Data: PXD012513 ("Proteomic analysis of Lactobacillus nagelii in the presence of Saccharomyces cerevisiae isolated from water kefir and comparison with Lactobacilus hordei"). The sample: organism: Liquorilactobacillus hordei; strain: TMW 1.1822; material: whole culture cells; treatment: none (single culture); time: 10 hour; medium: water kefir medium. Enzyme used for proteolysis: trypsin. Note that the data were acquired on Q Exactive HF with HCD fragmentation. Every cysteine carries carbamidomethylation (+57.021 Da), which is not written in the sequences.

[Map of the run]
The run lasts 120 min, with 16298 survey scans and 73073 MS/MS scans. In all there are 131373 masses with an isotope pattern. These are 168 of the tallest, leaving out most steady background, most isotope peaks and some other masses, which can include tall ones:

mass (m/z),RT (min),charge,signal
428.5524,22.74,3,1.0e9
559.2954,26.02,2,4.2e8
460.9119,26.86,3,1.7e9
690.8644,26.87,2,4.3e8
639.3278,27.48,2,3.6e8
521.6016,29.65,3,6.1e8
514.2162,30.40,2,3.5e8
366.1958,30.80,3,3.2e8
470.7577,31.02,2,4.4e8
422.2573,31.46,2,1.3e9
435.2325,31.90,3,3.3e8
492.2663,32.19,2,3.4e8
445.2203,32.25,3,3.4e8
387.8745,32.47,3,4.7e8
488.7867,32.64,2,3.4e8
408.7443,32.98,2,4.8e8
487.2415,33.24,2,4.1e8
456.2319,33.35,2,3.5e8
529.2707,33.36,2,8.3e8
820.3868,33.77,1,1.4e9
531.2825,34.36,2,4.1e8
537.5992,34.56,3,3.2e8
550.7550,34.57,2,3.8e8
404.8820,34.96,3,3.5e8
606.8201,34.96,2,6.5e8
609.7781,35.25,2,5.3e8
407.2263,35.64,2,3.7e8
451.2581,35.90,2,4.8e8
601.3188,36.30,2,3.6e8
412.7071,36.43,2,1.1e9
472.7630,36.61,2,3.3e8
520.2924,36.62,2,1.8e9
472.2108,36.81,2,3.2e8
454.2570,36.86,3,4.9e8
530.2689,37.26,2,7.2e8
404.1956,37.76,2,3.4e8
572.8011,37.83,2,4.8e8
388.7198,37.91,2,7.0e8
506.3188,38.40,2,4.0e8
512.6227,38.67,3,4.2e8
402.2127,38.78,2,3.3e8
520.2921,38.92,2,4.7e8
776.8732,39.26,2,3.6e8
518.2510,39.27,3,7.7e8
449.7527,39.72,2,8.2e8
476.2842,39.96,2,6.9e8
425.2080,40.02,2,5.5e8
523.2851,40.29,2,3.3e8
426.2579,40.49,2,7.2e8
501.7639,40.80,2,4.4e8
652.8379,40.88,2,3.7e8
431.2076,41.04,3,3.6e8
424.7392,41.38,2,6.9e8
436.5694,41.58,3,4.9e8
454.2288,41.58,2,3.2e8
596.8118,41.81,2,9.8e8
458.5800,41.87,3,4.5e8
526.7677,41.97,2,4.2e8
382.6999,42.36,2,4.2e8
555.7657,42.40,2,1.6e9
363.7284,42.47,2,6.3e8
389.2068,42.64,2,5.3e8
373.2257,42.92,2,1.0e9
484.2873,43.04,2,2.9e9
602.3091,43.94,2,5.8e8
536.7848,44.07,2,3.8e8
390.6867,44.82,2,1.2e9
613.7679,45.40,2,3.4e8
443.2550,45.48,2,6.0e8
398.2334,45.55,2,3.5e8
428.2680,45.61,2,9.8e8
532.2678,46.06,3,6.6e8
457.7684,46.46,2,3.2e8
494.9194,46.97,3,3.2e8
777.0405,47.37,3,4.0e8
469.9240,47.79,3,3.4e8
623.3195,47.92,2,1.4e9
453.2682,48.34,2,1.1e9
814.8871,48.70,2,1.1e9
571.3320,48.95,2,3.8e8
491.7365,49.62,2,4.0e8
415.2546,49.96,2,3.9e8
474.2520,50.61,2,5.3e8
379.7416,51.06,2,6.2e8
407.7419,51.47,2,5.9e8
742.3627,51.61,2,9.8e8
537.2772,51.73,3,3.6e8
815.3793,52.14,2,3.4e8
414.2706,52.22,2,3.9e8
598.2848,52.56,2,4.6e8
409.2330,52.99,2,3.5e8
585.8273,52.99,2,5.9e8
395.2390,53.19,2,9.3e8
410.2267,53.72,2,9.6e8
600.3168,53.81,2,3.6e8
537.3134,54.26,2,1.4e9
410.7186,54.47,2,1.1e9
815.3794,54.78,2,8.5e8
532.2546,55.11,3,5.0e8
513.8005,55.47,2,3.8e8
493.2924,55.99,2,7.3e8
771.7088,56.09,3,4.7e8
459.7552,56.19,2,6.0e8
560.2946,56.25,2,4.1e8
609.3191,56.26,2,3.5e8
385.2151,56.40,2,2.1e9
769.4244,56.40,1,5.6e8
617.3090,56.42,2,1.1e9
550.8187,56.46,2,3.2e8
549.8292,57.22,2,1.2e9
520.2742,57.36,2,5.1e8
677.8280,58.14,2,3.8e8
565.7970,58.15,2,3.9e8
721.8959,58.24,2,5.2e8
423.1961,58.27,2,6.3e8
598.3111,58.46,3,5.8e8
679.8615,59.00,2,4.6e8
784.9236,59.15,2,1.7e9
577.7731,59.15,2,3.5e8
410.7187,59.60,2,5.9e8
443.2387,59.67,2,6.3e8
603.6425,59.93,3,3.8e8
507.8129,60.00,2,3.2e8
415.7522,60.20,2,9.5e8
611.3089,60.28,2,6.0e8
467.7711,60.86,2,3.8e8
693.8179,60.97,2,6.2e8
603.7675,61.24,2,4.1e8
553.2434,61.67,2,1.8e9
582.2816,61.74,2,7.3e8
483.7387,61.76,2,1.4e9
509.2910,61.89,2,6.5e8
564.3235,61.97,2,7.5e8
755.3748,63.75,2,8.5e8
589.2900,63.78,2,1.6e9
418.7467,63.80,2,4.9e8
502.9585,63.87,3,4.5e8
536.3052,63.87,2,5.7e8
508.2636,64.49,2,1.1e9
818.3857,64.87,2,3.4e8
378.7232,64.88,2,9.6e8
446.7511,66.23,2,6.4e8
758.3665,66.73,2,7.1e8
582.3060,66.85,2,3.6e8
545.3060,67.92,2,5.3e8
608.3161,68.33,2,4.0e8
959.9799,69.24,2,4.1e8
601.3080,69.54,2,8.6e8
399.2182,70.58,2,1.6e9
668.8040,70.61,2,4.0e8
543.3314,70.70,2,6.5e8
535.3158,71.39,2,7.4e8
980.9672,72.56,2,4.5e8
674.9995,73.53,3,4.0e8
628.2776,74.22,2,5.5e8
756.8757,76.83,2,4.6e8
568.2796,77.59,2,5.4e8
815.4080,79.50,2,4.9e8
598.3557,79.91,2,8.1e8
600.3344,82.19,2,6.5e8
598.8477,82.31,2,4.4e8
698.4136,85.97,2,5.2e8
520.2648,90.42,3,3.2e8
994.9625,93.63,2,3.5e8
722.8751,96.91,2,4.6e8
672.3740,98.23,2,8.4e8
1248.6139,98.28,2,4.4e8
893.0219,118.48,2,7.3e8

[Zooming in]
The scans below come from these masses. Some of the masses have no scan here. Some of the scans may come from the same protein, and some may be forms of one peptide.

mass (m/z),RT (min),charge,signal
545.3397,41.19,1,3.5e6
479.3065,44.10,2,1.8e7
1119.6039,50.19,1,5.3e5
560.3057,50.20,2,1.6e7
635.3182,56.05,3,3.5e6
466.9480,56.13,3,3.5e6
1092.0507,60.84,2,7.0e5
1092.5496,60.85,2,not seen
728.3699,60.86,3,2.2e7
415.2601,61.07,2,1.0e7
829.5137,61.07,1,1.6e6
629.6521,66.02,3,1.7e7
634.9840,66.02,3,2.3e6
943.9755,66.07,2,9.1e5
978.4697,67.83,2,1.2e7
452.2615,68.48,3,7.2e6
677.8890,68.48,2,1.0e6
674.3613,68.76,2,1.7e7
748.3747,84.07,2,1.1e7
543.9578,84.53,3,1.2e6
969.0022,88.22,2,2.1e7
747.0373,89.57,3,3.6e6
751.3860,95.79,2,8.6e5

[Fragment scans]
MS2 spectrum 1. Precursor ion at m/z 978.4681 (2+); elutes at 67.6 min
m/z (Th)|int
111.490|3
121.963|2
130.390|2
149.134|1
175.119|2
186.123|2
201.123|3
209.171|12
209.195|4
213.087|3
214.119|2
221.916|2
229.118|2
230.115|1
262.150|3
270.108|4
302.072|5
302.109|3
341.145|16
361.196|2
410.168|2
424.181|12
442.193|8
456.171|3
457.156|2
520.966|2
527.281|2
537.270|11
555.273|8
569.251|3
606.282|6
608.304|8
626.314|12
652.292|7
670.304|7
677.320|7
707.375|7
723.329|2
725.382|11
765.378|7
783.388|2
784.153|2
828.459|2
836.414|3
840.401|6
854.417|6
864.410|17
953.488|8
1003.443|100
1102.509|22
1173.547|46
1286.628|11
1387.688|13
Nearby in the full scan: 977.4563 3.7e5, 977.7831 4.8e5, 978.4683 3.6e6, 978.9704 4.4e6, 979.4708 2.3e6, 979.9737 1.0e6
Leading candidate: DIPDGATIAVPNDATNESR, almost certain
Protein: Lipoprotein (BSQ49_03685, A0A3S6QN38, Liquorilactobacillus hordei)
Fragment assignments: 175.12 -> y(1); 262.15 -> y(2); 606.28 -> y(5); 677.32 -> y(6); 1003.44 -> y(9); 1102.51 -> y(10); 1173.55 -> y(11); 1286.63 -> y(12); 1387.69 -> y(13); 864.41 -> y(17)++; 229.12 -> b(2); 569.25 -> b(6); 670.30 -> b(7); 783.39 -> b(8); 854.42 -> b(9); 953.49 -> b(10); 652.29 -> b(7)-H2O; 765.38 -> b(8)-H2O; 836.41 -> b(9)-H2O; 201.12 -> a(2); 213.09 -> internal-PD; 230.12 -> internal-GAT; 270.11 -> internal-PDG; 341.15 -> internal-PDGA; 442.19 -> internal-PDGAT; 555.27 -> internal-PDGATI

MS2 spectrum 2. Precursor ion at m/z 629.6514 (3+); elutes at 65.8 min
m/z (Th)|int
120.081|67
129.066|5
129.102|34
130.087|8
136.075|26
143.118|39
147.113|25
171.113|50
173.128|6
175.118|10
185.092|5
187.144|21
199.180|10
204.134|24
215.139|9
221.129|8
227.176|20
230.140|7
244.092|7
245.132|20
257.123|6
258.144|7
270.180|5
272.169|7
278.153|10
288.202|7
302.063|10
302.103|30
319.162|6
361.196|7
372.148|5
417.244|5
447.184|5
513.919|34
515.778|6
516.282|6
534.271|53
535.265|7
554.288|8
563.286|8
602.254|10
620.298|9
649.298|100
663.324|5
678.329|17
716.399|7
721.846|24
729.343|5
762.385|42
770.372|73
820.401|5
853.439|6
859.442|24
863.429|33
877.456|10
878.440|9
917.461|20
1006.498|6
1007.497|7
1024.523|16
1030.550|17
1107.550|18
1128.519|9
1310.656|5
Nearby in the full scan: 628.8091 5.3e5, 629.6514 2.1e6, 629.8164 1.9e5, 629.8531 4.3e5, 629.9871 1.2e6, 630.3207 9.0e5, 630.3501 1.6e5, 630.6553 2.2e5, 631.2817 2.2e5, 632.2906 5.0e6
Leading candidate: IGTAPHGAATFTIDGAQMK, almost certain
Protein: Uncharacterized protein (BSQ49_11950, A0A3S6QS99, Liquorilactobacillus hordei)
Fragment assignments: 147.11 -> y(1); 278.15 -> y(2); 534.27 -> y(5); 649.30 -> y(6); 762.39 -> y(7); 863.43 -> y(8); 171.11 -> b(2); 877.46 -> b(10); 1024.52 -> b(11); 563.29 -> b(12)++; 129.10 -> y(1)-H2O; 130.09 -> y(1)-NH3; 859.44 -> b(10)-H2O; 1107.55 -> b(12)-H2O; 554.29 -> b(12)-H2O++; 143.12 -> a(2); 129.07 -> internal-GA; 187.14 -> internal-TI-CO; 215.14 -> internal-TI; 244.09 -> internal-DGA; 257.12 -> internal-GAQ; 535.27 -> internal-PHGAAT; 120.08 -> imm(F)

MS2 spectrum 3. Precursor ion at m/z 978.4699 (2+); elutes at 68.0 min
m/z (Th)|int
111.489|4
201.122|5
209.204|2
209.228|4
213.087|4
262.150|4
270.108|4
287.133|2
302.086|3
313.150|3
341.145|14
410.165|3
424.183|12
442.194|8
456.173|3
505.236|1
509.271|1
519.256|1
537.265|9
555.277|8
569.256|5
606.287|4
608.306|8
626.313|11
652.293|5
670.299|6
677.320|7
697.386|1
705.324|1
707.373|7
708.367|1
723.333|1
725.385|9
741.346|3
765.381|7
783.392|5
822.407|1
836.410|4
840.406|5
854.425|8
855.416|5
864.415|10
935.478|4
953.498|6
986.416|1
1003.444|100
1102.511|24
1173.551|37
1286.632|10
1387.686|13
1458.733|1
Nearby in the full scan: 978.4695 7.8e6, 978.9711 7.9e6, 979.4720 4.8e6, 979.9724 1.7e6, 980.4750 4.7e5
The same precursor as scan 1 and at about the same time. The peaks in common include that scan's y(5), y(6), y(9), y(10), y(11), y(12), y(13) and y(17)++.
Leading candidate: DIPDGATIAVPNDATNESR, almost certain
Protein: Lipoprotein (BSQ49_03685, A0A3S6QN38, Liquorilactobacillus hordei)
Fragment assignments: 262.15 -> y(2); 505.24 -> y(4); 606.29 -> y(5); 677.32 -> y(6); 1003.44 -> y(9); 1102.51 -> y(10); 1173.55 -> y(11); 1286.63 -> y(12); 1387.69 -> y(13); 1458.73 -> y(14); 864.42 -> y(17)++; 569.26 -> b(6); 670.30 -> b(7); 783.39 -> b(8); 854.43 -> b(9); 953.50 -> b(10); 986.42 -> y(9)-NH3; 855.42 -> y(17)-H2O++; 652.29 -> b(7)-H2O; 765.38 -> b(8)-H2O; 836.41 -> b(9)-H2O; 935.48 -> b(10)-H2O; 201.12 -> a(2); 213.09 -> internal-PD; 270.11 -> internal-PDG; 287.13 -> internal-ATN; 341.15 -> internal-PDGA; 442.19 -> internal-PDGAT; 555.28 -> internal-PDGATI

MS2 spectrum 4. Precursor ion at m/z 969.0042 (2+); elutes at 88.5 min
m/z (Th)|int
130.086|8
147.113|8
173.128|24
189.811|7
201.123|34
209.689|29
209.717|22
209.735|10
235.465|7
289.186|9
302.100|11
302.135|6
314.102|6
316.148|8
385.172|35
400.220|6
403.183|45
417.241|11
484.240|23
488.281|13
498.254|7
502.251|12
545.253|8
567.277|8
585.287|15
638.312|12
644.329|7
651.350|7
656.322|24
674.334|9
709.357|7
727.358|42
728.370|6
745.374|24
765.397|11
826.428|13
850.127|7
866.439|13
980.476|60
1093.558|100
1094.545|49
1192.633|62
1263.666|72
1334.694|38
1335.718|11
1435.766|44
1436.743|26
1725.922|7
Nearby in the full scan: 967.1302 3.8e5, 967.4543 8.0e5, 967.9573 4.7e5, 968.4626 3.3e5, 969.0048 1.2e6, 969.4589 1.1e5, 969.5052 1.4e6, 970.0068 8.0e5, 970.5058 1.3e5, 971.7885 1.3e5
Leading candidate: SLSDVTAAVINTNYAQAAK, almost certain
Protein: Lipoprotein (BSQ49_03685, A0A3S6QN38, Liquorilactobacillus hordei)
Fragment assignments: 147.11 -> y(1); 289.19 -> y(3); 417.24 -> y(4); 488.28 -> y(5); 651.35 -> y(6); 765.40 -> y(7); 866.44 -> y(8); 980.48 -> y(9); 1093.56 -> y(10); 1192.63 -> y(11); 1263.67 -> y(12); 1334.69 -> y(13); 1435.77 -> y(14); 201.12 -> b(2); 403.18 -> b(4); 502.25 -> b(5); 674.33 -> b(7); 745.37 -> b(8); 130.09 -> y(1)-NH3; 400.22 -> y(4)-NH3; 385.17 -> b(4)-H2O; 484.24 -> b(5)-H2O; 585.29 -> b(6)-H2O; 656.32 -> b(7)-H2O; 727.36 -> b(8)-H2O; 826.43 -> b(9)-H2O; 173.13 -> a(2); 302.14 -> internal-SDV; 316.15 -> internal-LSD

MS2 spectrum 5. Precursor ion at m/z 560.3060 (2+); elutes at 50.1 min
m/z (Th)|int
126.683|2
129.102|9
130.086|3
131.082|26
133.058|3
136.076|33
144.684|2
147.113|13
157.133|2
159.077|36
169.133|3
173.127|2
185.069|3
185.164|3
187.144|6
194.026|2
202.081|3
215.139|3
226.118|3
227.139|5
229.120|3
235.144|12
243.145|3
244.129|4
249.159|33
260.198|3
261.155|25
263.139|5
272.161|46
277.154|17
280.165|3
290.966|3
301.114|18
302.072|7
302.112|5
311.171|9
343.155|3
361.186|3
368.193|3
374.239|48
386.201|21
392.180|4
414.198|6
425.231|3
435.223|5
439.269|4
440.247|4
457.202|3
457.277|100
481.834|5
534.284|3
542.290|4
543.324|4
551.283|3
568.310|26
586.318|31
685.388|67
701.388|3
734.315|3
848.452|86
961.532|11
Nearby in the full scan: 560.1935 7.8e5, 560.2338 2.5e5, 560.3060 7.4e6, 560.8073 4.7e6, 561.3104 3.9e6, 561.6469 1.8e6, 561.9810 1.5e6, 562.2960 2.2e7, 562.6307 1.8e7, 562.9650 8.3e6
Leading candidate: SAIYVEPVNK, almost certain
Protein: Lipoprotein (BSQ49_03685, A0A3S6QN38, Liquorilactobacillus hordei)
Fragment assignments: 147.11 -> y(1); 261.16 -> y(2); 457.28 -> y(4); 586.32 -> y(5); 685.39 -> y(6); 848.45 -> y(7); 961.53 -> y(8); 159.08 -> b(2); 272.16 -> b(3); 435.22 -> b(4); 129.10 -> y(1)-H2O; 130.09 -> y(1)-NH3; 243.15 -> y(2)-H2O; 244.13 -> y(2)-NH3; 439.27 -> y(4)-H2O; 440.25 -> y(4)-NH3; 568.31 -> y(5)-H2O; 131.08 -> a(2); 229.12 -> internal-VE; 235.14 -> internal-YV-CO; 249.16 -> internal-IY-CO; 263.14 -> internal-YV; 277.15 -> internal-IY; 311.17 -> internal-PVN; 392.18 -> internal-YVE; 136.08 -> imm(Y)

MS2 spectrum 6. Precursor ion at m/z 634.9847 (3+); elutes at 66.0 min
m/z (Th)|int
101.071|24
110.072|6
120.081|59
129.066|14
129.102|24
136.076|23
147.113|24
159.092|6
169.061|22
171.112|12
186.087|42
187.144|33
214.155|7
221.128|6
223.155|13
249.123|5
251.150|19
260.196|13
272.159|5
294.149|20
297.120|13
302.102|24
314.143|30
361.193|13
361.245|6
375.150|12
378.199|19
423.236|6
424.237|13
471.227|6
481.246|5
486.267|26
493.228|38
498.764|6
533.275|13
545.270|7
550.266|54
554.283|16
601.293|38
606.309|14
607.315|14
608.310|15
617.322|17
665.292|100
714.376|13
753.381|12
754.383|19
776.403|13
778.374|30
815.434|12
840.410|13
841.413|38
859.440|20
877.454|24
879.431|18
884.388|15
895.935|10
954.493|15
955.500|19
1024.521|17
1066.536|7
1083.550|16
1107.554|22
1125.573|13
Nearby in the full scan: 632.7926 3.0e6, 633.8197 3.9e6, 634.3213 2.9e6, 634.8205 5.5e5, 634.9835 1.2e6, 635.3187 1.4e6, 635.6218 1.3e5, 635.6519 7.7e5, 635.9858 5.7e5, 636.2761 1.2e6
Compared with scan 2, this peptide measures about 16.00 Da heavier. The peaks in common include scan 2's b(2), b(10), b(11) and y(1). Moved by the same mass: that scan's y(2) to 294.15, y(5) to 550.27, y(6) to 665.29, y(7) to 778.37, y(8) to 879.43.
Leading candidate: IGTAPHGAATFTIDGAQM[Oxidation]K, almost certain
Protein: Uncharacterized protein (BSQ49_11950, A0A3S6QS99, Liquorilactobacillus hordei)
Fragment assignments: 147.11 -> y(1); 294.15 -> y(2); 550.27 -> y(5); 665.29 -> y(6); 778.37 -> y(7); 879.43 -> y(8); 171.11 -> b(2); 272.16 -> b(3); 776.40 -> b(9); 877.45 -> b(10); 1024.52 -> b(11); 1125.57 -> b(12); 129.10 -> y(1)-H2O; 486.27 -> y(5)-CH4SO; 601.29 -> y(6)-CH4SO; 714.38 -> y(7)-CH4SO; 859.44 -> b(10)-H2O; 1107.55 -> b(12)-H2O; 554.28 -> b(12)-H2O++; 101.07 -> imm(Q); 110.07 -> imm(H); 120.08 -> imm(F)

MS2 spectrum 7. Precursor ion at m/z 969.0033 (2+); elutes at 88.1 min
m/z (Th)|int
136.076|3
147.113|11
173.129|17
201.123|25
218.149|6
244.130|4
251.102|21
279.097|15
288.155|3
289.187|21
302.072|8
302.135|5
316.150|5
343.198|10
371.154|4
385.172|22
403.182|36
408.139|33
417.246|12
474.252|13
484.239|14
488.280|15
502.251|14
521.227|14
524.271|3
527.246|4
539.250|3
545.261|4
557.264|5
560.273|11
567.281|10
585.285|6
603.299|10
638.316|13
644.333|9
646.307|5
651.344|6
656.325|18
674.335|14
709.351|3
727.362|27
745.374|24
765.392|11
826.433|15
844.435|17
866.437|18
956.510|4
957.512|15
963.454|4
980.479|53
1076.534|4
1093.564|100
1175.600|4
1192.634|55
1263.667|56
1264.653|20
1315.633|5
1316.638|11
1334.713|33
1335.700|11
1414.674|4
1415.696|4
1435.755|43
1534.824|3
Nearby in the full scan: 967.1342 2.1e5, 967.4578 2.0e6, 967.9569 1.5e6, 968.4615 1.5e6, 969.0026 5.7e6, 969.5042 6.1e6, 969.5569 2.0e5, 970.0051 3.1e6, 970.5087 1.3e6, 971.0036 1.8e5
Same precursor as scan 4 and at about the same time. Shared peaks include scan 4's y(7), y(8), y(9), y(10), y(11), y(12), y(13) and y(14).
Leading candidate: SLSDVTAAVINTNYAQAAK, almost certain
Protein: Lipoprotein (BSQ49_03685, A0A3S6QN38, Liquorilactobacillus hordei)
Fragment assignments: 147.11 -> y(1); 218.15 -> y(2); 289.19 -> y(3); 417.25 -> y(4); 488.28 -> y(5); 651.34 -> y(6); 765.39 -> y(7); 866.44 -> y(8); 980.48 -> y(9); 1093.56 -> y(10); 1192.63 -> y(11); 1263.67 -> y(12); 1334.71 -> y(13); 1435.76 -> y(14); 1534.82 -> y(15); 201.12 -> b(2); 288.16 -> b(3); 403.18 -> b(4); 502.25 -> b(5); 603.30 -> b(6); 674.34 -> b(7); 745.37 -> b(8); 844.44 -> b(9); 963.45 -> y(9)-NH3; 1076.53 -> y(10)-NH3; 1175.60 -> y(11)-NH3; 385.17 -> b(4)-H2O; 484.24 -> b(5)-H2O; 585.29 -> b(6)-H2O; 656.33 -> b(7)-H2O; 727.36 -> b(8)-H2O; 826.43 -> b(9)-H2O; 173.13 -> a(2); 474.25 -> a(5); 244.13 -> internal-TAA; 302.14 -> internal-SDV; 316.15 -> internal-LSD; 343.20 -> internal-VTAA; 136.08 -> imm(Y)
Further peaks fit a co-eluting peptide: DYELVENDPSLVSYYK [z=2] - 279.10 -> b(2); 408.14 -> b(3); 521.23 -> b(4); 560.27 -> y(4); 956.51 -> y(8)

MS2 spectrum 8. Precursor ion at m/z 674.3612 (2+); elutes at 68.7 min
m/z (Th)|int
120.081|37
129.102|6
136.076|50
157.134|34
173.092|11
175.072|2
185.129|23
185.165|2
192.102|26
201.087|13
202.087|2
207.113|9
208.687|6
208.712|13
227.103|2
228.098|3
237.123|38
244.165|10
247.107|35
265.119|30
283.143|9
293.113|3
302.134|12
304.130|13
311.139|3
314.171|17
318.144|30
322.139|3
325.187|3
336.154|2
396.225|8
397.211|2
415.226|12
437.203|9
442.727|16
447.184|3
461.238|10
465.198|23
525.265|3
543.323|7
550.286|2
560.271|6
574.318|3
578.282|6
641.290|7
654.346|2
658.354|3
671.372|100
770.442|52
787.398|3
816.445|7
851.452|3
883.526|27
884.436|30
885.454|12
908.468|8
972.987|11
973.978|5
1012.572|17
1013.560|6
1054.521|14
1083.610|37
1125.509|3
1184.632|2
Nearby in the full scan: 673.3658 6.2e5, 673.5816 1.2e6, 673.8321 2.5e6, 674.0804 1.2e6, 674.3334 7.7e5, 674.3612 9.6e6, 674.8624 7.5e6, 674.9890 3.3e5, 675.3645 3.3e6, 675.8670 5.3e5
Leading candidate: YTAEIVPLNAEK, almost certain
Protein: Uncharacterized protein (BSQ49_11950, A0A3S6QS99, Liquorilactobacillus hordei)
Fragment assignments: 461.24 -> y(4); 574.32 -> y(5); 671.37 -> y(6); 770.44 -> y(7); 883.53 -> y(8); 1012.57 -> y(9); 1083.61 -> y(10); 265.12 -> b(2); 336.15 -> b(3); 465.20 -> b(4); 578.28 -> b(5); 129.10 -> y(1)-H2O; 654.35 -> y(6)-NH3; 247.11 -> b(2)-H2O; 318.14 -> b(3)-H2O; 447.18 -> b(4)-H2O; 560.27 -> b(5)-H2O; 237.12 -> a(2); 437.20 -> a(4); 550.29 -> a(5); 173.09 -> internal-TA; 201.09 -> internal-AE; 302.13 -> internal-TAE; 314.17 -> internal-AEI; 325.19 -> internal-PLN; 396.23 -> internal-PLNA; 525.27 -> internal-PLNAE; 136.08 -> imm(Y)

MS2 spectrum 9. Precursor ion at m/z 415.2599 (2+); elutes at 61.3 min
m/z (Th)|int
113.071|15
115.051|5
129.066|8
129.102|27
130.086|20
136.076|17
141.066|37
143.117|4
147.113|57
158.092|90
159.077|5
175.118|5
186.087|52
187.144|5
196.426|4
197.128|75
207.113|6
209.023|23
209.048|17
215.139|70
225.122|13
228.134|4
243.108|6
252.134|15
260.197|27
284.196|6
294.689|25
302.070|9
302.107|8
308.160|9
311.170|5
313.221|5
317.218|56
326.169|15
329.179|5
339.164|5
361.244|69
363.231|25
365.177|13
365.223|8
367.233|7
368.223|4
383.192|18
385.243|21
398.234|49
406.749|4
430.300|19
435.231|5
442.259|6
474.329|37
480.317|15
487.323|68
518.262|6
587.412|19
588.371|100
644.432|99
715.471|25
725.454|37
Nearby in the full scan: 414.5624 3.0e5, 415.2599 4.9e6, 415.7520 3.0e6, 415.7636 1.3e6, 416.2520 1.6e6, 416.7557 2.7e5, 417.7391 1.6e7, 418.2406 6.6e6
Leading candidate: NAGLITLK, almost certain
Protein: Lipoprotein (BSQ49_03685, A0A3S6QN38, Liquorilactobacillus hordei)
Fragment assignments: 147.11 -> y(1); 260.20 -> y(2); 361.24 -> y(3); 474.33 -> y(4); 587.41 -> y(5); 644.43 -> y(6); 715.47 -> y(7); 186.09 -> b(2); 243.11 -> b(3); 129.10 -> y(1)-H2O; 130.09 -> y(1)-NH3; 339.16 -> b(4)-NH3; 158.09 -> a(2); 406.75 -> parent-NH3++; 284.20 -> internal-GLI; 385.24 -> internal-GLIT
Further peaks fit a co-eluting peptide: EITGLGLK [z=2] - 317.22 -> y(3); 430.30 -> y(4); 487.32 -> y(5); 588.37 -> y(6)

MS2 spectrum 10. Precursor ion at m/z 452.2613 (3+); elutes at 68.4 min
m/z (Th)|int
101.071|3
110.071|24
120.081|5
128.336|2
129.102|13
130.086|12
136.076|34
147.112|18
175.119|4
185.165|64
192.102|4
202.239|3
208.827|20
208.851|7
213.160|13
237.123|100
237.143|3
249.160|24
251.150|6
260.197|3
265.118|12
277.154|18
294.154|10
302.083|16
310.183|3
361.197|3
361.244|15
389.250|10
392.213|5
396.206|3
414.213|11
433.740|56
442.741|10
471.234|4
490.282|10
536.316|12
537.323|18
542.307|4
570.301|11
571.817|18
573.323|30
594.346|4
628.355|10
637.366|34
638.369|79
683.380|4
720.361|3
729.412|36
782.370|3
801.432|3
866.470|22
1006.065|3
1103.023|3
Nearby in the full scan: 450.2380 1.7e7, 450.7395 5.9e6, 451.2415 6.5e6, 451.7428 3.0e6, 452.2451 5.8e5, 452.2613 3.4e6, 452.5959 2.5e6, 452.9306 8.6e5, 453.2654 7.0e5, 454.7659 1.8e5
Leading candidate: VIYIHGVPDTLK, almost certain
Protein: Uncharacterized protein (BSQ49_11950, A0A3S6QS99, Liquorilactobacillus hordei)
Fragment assignments: 147.11 -> y(1); 260.20 -> y(2); 361.24 -> y(3); 573.32 -> y(5); 729.41 -> y(7); 866.47 -> y(8); 433.74 -> y(8)++; 490.28 -> y(9)++; 571.82 -> y(10)++; 628.36 -> y(11)++; 213.16 -> b(2); 683.38 -> b(6); 129.10 -> y(1)-H2O; 130.09 -> y(1)-NH3; 185.17 -> a(2); 249.16 -> internal-IY-CO; 251.15 -> internal-IH; 277.15 -> internal-IY; 294.15 -> internal-HGV; 414.21 -> internal-YIH; 471.23 -> internal-YIHG; 110.07 -> imm(H); 136.08 -> imm(Y)

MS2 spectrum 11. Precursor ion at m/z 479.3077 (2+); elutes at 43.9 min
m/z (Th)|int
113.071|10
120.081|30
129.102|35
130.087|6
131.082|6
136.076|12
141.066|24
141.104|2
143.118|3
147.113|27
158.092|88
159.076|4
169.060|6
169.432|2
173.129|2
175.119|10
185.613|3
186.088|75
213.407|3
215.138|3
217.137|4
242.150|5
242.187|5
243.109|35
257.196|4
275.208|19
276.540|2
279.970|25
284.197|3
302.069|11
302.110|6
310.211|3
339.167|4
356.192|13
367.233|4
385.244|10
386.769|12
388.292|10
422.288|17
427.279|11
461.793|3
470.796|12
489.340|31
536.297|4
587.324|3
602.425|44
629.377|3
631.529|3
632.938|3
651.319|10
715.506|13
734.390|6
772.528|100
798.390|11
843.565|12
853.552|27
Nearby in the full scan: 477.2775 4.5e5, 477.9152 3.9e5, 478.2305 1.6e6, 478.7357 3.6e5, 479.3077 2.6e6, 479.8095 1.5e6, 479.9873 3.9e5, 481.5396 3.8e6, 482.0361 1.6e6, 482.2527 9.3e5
Relative to scan 9, this peptide measures about 128.10 Da heavier. The peaks in common include that scan's b(2), b(3) and y(1). Shifted by that mass: scan 9's y(2) to 388.29 (y(3) here), y(3) to 489.34 (y(4) here), y(4) to 602.43 (y(5) here), y(5) to 715.51 (y(6) here), y(6) to 772.53 (y(7) here).
Leading candidate: NAGLITLKK, almost certain
Protein: Lipoprotein (BSQ49_03685, A0A3S6QN38, Liquorilactobacillus hordei)
Fragment assignments: 147.11 -> y(1); 275.21 -> y(2); 388.29 -> y(3); 489.34 -> y(4); 602.43 -> y(5); 715.51 -> y(6); 772.53 -> y(7); 386.77 -> y(7)++; 843.57 -> y(8); 422.29 -> y(8)++; 186.09 -> b(2); 243.11 -> b(3); 356.19 -> b(4); 129.10 -> y(1)-H2O; 130.09 -> y(1)-NH3; 257.20 -> y(2)-H2O; 169.06 -> b(2)-NH3; 339.17 -> b(4)-NH3; 158.09 -> a(2); 470.80 -> parent-NH3++; 215.14 -> internal-IT; 242.15 -> internal-AGL; 242.19 -> internal-LK; 284.20 -> internal-GLI; 385.24 -> internal-GLIT

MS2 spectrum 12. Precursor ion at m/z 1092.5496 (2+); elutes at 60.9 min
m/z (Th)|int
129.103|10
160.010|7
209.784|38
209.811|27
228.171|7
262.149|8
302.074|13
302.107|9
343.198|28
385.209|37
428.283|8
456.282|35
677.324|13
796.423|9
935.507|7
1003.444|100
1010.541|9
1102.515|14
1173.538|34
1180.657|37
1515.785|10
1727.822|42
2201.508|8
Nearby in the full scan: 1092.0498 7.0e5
Leading candidate: VKDIPDGATIAVPNDATNESR isolated at M+1, highly likely
Protein: Lipoprotein (BSQ49_03685, A0A3S6QN38, Liquorilactobacillus hordei)
Fragment assignments: 262.15 -> y(2); 677.32 -> y(6); 1003.44 -> y(9); 1102.52 -> y(10); 1173.54 -> y(11); 1727.82 -> y(17); 228.17 -> b(2); 343.20 -> b(3); 456.28 -> b(4); 796.42 -> b(8); 1010.54 -> b(10); 1180.66 -> b(12)

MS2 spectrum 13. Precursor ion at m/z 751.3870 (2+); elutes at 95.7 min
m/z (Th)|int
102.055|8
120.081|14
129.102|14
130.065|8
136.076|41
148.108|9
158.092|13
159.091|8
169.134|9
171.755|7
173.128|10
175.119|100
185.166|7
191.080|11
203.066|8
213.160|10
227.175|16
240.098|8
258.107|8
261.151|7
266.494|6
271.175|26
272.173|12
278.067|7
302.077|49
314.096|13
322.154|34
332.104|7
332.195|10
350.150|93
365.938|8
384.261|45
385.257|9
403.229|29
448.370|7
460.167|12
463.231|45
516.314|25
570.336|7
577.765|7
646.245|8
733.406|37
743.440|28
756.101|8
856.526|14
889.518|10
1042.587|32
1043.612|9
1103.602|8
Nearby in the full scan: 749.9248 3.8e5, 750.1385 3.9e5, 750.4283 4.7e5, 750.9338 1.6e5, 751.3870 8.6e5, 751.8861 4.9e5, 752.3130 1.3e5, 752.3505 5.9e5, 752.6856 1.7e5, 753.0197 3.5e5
Leading candidate: DSEQWINIIAANK, almost certain
Protein: Lipoprotein (BSQ49_03685, A0A3S6QN38, Liquorilactobacillus hordei)
Fragment assignments: 261.15 -> y(2); 332.20 -> y(3); 403.23 -> y(4); 516.31 -> y(5); 743.44 -> y(7); 856.53 -> y(8); 1042.59 -> y(9); 203.07 -> b(2); 332.10 -> b(3); 460.17 -> b(4); 646.25 -> b(5); 129.10 -> y(1)-H2O; 314.10 -> b(3)-H2O; 102.06 -> imm(E); 159.09 -> imm(W)

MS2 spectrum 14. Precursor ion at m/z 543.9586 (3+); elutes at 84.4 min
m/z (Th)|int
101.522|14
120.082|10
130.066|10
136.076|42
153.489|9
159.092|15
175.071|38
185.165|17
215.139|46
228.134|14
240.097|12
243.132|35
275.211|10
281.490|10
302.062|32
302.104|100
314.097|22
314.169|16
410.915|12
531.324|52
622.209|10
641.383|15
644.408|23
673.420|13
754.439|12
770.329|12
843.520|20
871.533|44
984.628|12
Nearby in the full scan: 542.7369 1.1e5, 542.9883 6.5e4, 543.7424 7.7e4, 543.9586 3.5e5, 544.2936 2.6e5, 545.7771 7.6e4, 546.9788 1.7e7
Compared with scan 13, this peptide measures about 128.09 Da heavier. Shifted by that mass: scan 13's y(4) to 531.32 (y(5) here), y(5) to 644.41 (y(6) here), y(7) to 871.53 (y(8) here), y(8) to 984.63 (y(9) here).
Leading candidate: DSEQWINIIAANKK, highly likely
Protein: Lipoprotein (BSQ49_03685, A0A3S6QN38, Liquorilactobacillus hordei)
Fragment assignments: 275.21 -> y(2); 531.32 -> y(5); 644.41 -> y(6); 871.53 -> y(8); 984.63 -> y(9); 314.10 -> b(3)-H2O; 175.07 -> a(2); 159.09 -> imm(W)

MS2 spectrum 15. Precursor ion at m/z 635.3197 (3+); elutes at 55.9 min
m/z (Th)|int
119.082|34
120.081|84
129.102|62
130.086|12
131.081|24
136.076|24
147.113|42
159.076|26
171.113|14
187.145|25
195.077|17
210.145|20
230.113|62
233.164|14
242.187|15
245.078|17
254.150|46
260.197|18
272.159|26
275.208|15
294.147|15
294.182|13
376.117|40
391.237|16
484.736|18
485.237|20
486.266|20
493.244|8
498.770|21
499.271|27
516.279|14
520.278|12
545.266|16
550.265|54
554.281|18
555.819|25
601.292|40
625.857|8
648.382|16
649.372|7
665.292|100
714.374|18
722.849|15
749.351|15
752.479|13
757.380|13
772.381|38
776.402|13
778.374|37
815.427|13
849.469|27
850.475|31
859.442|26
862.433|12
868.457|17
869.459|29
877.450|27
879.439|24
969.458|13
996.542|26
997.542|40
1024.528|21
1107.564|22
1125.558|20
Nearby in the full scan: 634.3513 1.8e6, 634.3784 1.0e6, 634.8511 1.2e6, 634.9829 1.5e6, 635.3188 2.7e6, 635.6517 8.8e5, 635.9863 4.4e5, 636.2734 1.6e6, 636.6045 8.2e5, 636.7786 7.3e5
Leading candidate: IGTAPHGAATFTIDGAQM[Oxidation]K isolated at M+1, almost certain
Protein: Uncharacterized protein (BSQ49_11950, A0A3S6QS99, Liquorilactobacillus hordei)
Fragment assignments: 147.11 -> y(1); 294.15 -> y(2); 493.24 -> y(4); 550.27 -> y(5); 665.29 -> y(6); 778.37 -> y(7); 171.11 -> b(2); 272.16 -> b(3); 776.40 -> b(9); 877.45 -> b(10); 1024.53 -> b(11); 1125.56 -> b(12); 129.10 -> y(1)-H2O; 130.09 -> y(1)-NH3; 486.27 -> y(5)-CH4SO; 601.29 -> y(6)-CH4SO; 714.37 -> y(7)-CH4SO; 815.43 -> y(8)-CH4SO; 254.15 -> b(3)-H2O; 859.44 -> b(10)-H2O; 1107.56 -> b(12)-H2O; 554.28 -> b(12)-H2O++; 230.11 -> internal-GTA; 120.08 -> imm(F)

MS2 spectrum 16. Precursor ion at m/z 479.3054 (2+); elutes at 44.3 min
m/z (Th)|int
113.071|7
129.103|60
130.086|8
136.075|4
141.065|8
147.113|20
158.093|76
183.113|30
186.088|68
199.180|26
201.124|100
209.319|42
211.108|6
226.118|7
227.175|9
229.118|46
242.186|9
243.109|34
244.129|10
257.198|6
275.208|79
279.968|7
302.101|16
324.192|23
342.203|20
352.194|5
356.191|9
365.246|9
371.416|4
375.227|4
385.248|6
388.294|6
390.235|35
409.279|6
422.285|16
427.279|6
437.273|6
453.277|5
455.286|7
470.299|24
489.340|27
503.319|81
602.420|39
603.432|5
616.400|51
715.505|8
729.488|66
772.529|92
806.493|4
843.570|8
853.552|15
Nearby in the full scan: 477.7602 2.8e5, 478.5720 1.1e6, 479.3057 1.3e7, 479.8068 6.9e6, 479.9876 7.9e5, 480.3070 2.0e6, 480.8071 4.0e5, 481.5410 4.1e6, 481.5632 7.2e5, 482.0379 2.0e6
Same precursor as scan 11 and at about the same time. The peaks in common include that scan's y(2), y(3), y(4), y(5), y(6), y(7), y(8) and y(8)++.
Leading candidate: NAGLITLKK, highly likely
Protein: Lipoprotein (BSQ49_03685, A0A3S6QN38, Liquorilactobacillus hordei)
Fragment assignments: 147.11 -> y(1); 275.21 -> y(2); 388.29 -> y(3); 489.34 -> y(4); 602.42 -> y(5); 715.51 -> y(6); 772.53 -> y(7); 843.57 -> y(8); 422.29 -> y(8)++; 186.09 -> b(2); 243.11 -> b(3); 356.19 -> b(4); 129.10 -> y(1)-H2O; 130.09 -> y(1)-NH3; 257.20 -> y(2)-H2O; 158.09 -> a(2); 470.30 -> parent-H2O++; 199.18 -> internal-LI-CO; 227.18 -> internal-LI; 242.19 -> internal-LK; 385.25 -> internal-GLIT
Further peaks fit a co-eluting peptide: EVLIIDKK [z=2] - 229.12 -> b(2); 342.20 -> b(3); 390.24 -> y(3); 455.29 -> b(4); 503.32 -> y(4); 616.40 -> y(5); 729.49 -> y(6)

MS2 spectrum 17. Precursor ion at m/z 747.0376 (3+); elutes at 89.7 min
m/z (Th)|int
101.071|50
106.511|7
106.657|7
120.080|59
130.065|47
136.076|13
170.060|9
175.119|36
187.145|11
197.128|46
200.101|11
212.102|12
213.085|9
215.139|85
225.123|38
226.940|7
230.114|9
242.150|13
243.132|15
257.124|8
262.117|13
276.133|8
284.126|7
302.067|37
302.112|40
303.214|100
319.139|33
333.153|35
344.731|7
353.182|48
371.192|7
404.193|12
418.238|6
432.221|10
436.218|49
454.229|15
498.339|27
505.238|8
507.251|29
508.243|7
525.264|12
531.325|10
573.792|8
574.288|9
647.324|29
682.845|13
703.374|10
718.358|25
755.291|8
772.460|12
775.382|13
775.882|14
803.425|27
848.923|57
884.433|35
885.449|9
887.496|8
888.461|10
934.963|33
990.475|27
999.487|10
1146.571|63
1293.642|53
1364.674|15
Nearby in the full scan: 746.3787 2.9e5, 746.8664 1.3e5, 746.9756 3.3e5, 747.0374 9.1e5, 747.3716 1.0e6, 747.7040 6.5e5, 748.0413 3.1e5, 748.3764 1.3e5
Leading candidate: ELQTAFNAAFGSDDLQLDKR, almost certain
Protein: Uncharacterized protein (BSQ49_11950, A0A3S6QS99, Liquorilactobacillus hordei)
Fragment assignments: 175.12 -> y(1); 303.21 -> y(2); 418.24 -> y(3); 531.33 -> y(4); 772.46 -> y(6); 887.50 -> y(7); 1146.57 -> y(10); 573.79 -> y(10)++; 1293.64 -> y(11); 647.32 -> y(11)++; 1364.67 -> y(12); 682.85 -> y(12)++; 718.36 -> y(13)++; 775.38 -> y(14)++; 848.92 -> y(15)++; 884.43 -> y(16)++; 934.96 -> y(17)++; 243.13 -> b(2); 371.19 -> b(3); 990.48 -> y(18)-NH3++; 225.12 -> b(2)-H2O; 353.18 -> b(3)-H2O; 454.23 -> b(4)-H2O; 525.26 -> b(5)-H2O; 215.14 -> a(2); 212.10 -> internal-QT-H2O; 230.11 -> internal-QT; 242.15 -> internal-LQ; 257.12 -> internal-NAA; 262.12 -> internal-FN; 276.13 -> internal-AFG; 333.15 -> internal-AFN; 404.19 -> internal-AFNA; 101.07 -> imm(Q); 120.08 -> imm(F); 775.88 -> y(14)++ isotope

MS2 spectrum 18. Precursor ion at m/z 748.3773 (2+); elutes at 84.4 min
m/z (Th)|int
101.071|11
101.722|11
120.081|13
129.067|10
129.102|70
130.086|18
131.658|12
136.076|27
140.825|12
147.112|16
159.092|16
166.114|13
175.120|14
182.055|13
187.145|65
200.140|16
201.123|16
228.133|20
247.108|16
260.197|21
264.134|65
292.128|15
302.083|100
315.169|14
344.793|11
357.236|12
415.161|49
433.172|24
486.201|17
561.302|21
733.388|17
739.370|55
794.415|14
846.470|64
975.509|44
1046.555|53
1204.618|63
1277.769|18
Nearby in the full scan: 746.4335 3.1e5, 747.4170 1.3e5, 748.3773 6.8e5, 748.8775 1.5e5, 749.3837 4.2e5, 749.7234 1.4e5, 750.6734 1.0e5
Leading candidate: QYGTAEITAWDIK, almost certain
Protein: Lipoprotein (BSQ49_03685, A0A3S6QN38, Liquorilactobacillus hordei)
Fragment assignments: 147.11 -> y(1); 260.20 -> y(2); 561.30 -> y(4); 733.39 -> y(6); 846.47 -> y(7); 975.51 -> y(8); 1046.56 -> y(9); 1204.62 -> y(11); 292.13 -> b(2); 129.10 -> y(1)-H2O; 130.09 -> y(1)-NH3; 433.17 -> b(4)-NH3; 101.07 -> a(1); 264.13 -> a(2); 739.37 -> parent-H2O++; 136.08 -> imm(Y); 159.09 -> imm(W)

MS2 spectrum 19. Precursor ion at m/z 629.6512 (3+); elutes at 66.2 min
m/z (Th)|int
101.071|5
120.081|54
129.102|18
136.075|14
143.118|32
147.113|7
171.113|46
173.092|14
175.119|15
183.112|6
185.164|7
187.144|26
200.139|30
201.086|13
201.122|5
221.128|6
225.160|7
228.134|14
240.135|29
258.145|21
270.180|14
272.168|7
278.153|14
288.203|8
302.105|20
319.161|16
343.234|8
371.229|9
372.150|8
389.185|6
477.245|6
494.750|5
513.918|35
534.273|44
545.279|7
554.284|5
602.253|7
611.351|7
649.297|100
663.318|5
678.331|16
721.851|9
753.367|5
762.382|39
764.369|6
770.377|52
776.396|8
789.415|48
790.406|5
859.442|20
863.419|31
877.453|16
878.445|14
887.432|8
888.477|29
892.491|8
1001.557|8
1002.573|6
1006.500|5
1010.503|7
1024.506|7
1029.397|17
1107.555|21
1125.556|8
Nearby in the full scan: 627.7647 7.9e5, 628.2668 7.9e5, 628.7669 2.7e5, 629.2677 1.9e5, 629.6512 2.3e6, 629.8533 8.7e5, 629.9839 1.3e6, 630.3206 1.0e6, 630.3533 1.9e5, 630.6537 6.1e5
The same precursor as scan 2 and at about the same time. The peaks in common include scan 2's b(10), b(11), y(1), y(2), y(5), y(6), y(7) and y(8).
Leading candidate: IGTAPHGAATFTIDGAQMK, almost certain
Protein: Uncharacterized protein (BSQ49_11950, A0A3S6QS99, Liquorilactobacillus hordei)
Fragment assignments: 147.11 -> y(1); 278.15 -> y(2); 477.25 -> y(4); 534.27 -> y(5); 649.30 -> y(6); 762.38 -> y(7); 863.42 -> y(8); 1010.50 -> y(9); 887.43 -> y(18)++; 171.11 -> b(2); 776.40 -> b(9); 877.45 -> b(10); 1024.51 -> b(11); 1125.56 -> b(12); 129.10 -> y(1)-H2O; 389.19 -> y(3)-NH3; 764.37 -> y(15)-NH3++; 878.45 -> y(18)-H2O++; 859.44 -> b(10)-H2O; 1006.50 -> b(11)-H2O; 1107.56 -> b(12)-H2O; 554.28 -> b(12)-H2O++; 143.12 -> a(2); 173.09 -> internal-TA; 372.15 -> internal-DGAQ; 101.07 -> imm(Q); 120.08 -> imm(F)

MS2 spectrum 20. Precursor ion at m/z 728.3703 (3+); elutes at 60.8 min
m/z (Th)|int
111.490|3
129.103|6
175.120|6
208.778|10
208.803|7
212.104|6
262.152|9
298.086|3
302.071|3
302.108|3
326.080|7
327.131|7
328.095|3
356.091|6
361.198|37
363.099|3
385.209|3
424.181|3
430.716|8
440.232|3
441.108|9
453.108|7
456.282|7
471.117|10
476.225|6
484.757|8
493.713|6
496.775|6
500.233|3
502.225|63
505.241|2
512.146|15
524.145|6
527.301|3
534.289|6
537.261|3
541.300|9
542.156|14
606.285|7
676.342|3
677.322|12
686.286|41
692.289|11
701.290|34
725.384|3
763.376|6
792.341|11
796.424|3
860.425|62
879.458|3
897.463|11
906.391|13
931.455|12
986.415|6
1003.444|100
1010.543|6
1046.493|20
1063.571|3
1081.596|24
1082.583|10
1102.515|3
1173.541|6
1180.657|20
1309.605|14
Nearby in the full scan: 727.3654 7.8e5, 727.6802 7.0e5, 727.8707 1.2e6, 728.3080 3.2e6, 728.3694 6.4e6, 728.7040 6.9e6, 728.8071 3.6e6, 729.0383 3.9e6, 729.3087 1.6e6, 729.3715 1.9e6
Against scan 3, the neutral mass is about 227.16 Da heavier. The peaks in common include that scan's y(2), y(4), y(5), y(6), y(9), y(10) and y(11). Moved by the same mass: scan 3's b(6) to 796.42 (b(8) here), b(7) to 897.46 (b(9) here), b(8) to 1010.54 (b(10) here), b(9) to 1081.60 (b(11) here), b(10) to 1180.66 (b(12) here).
Leading candidate: VKDIPDGATIAVPNDATNESR, almost certain
Protein: Lipoprotein (BSQ49_03685, A0A3S6QN38, Liquorilactobacillus hordei)
Fragment assignments: 175.12 -> y(1); 262.15 -> y(2); 505.24 -> y(4); 606.29 -> y(5); 677.32 -> y(6); 792.34 -> y(7); 906.39 -> y(8); 1003.44 -> y(9); 502.23 -> y(9)++; 1102.52 -> y(10); 1173.54 -> y(11); 456.28 -> b(4); 725.38 -> b(7); 796.42 -> b(8); 897.46 -> b(9); 1010.54 -> b(10); 1081.60 -> b(11); 541.30 -> b(11)++; 1180.66 -> b(12); 986.42 -> y(9)-NH3; 493.71 -> y(9)-NH3++; 879.46 -> b(9)-H2O; 440.23 -> b(9)-H2O++; 496.78 -> b(10)-H2O++; 1063.57 -> b(11)-H2O; 212.10 -> internal-PN; 327.13 -> internal-PND

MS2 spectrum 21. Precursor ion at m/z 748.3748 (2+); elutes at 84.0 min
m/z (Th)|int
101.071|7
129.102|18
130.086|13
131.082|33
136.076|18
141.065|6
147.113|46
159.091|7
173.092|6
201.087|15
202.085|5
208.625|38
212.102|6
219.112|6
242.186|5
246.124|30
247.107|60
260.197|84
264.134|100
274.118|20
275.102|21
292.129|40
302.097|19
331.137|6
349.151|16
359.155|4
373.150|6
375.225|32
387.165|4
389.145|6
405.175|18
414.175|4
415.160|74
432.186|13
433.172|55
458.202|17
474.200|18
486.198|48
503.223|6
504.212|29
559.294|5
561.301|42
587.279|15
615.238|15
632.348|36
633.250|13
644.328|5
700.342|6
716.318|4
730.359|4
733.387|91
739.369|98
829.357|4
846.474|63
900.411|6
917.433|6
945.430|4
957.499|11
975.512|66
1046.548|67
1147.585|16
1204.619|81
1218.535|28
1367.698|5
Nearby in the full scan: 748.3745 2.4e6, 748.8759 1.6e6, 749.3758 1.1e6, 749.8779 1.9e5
Same precursor as scan 18 and at about the same time. The peaks in common include scan 18's y(1), y(2), y(4), y(6), y(7), y(8), y(9) and y(11).
Leading candidate: QYGTAEITAWDIK, almost certain
Protein: Lipoprotein (BSQ49_03685, A0A3S6QN38, Liquorilactobacillus hordei)
Fragment assignments: 147.11 -> y(1); 260.20 -> y(2); 375.23 -> y(3); 561.30 -> y(4); 632.35 -> y(5); 733.39 -> y(6); 846.47 -> y(7); 975.51 -> y(8); 1046.55 -> y(9); 1147.59 -> y(10); 1204.62 -> y(11); 1367.70 -> y(12); 292.13 -> b(2); 349.15 -> b(3); 129.10 -> y(1)-H2O; 130.09 -> y(1)-NH3; 242.19 -> y(2)-H2O; 957.50 -> y(8)-H2O; 274.12 -> b(2)-H2O; 275.10 -> b(2)-NH3; 331.14 -> b(3)-H2O; 432.19 -> b(4)-H2O; 433.17 -> b(4)-NH3; 503.22 -> b(5)-H2O; 504.21 -> b(5)-NH3; 633.25 -> b(6)-NH3; 917.43 -> b(9)-H2O; 1218.54 -> b(11)-H2O; 101.07 -> a(1); 264.13 -> a(2); 739.37 -> parent-H2O++; 173.09 -> internal-TA; 201.09 -> internal-AE; 359.16 -> internal-GTAE; 373.15 -> internal-AWD; 474.20 -> internal-TAWD; 136.08 -> imm(Y); 159.09 -> imm(W)

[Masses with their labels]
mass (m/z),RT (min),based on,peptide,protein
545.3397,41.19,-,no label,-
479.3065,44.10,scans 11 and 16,NAGLITLKK,Lipoprotein (A0A3S6QN38)
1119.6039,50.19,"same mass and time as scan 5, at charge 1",SAIYVEPVNK,Lipoprotein (A0A3S6QN38)
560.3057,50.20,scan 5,SAIYVEPVNK,Lipoprotein (A0A3S6QN38)
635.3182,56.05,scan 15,IGTAPHGAATFTIDGAQM[Oxidation]K isolated at M+1,Uncharacterized protein (A0A3S6QS99)
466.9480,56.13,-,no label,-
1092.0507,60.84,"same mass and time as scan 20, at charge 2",VKDIPDGATIAVPNDATNESR,Lipoprotein (A0A3S6QN38)
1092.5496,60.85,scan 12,VKDIPDGATIAVPNDATNESR isolated at M+1,Lipoprotein (A0A3S6QN38)
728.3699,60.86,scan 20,VKDIPDGATIAVPNDATNESR,Lipoprotein (A0A3S6QN38)
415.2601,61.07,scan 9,NAGLITLK,Lipoprotein (A0A3S6QN38)
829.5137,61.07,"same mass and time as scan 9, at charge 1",NAGLITLK,Lipoprotein (A0A3S6QN38)
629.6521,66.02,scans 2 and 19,IGTAPHGAATFTIDGAQMK,Uncharacterized protein (A0A3S6QS99)
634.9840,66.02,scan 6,IGTAPHGAATFTIDGAQM[Oxidation]K,Uncharacterized protein (A0A3S6QS99)
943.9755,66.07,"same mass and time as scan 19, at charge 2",IGTAPHGAATFTIDGAQMK,Uncharacterized protein (A0A3S6QS99)
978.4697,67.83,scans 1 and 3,DIPDGATIAVPNDATNESR,Lipoprotein (A0A3S6QN38)
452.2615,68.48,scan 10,VIYIHGVPDTLK,Uncharacterized protein (A0A3S6QS99)
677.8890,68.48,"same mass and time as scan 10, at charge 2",VIYIHGVPDTLK,Uncharacterized protein (A0A3S6QS99)
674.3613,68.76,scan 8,YTAEIVPLNAEK,Uncharacterized protein (A0A3S6QS99)
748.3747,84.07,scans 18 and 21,QYGTAEITAWDIK,Lipoprotein (A0A3S6QN38)
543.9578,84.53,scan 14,DSEQWINIIAANKK,Lipoprotein (A0A3S6QN38)
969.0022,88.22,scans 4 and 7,SLSDVTAAVINTNYAQAAK,Lipoprotein (A0A3S6QN38)
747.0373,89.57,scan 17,ELQTAFNAAFGSDDLQLDKR,Uncharacterized protein (A0A3S6QS99)
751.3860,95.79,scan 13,DSEQWINIIAANK,Lipoprotein (A0A3S6QN38)

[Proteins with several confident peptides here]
- Scans 1, 3, 4, 5, 7, 9, 11, 12, 13, 14, 16, 18, 20 and 21: 9 peptides of Lipoprotein (BSQ49_03685, A0A3S6QN38, Liquorilactobacillus hordei). These scans cover residues 129-149, 156-164, 194-212, 217-240 and 266-278 of its 280 residues.
- Scans 2, 6, 8, 10, 15, 17 and 19: 4 peptides of Uncharacterized protein (BSQ49_11950, A0A3S6QS99, Liquorilactobacillus hordei). These scans cover residues 5-35 and 126-157 of its 185 residues.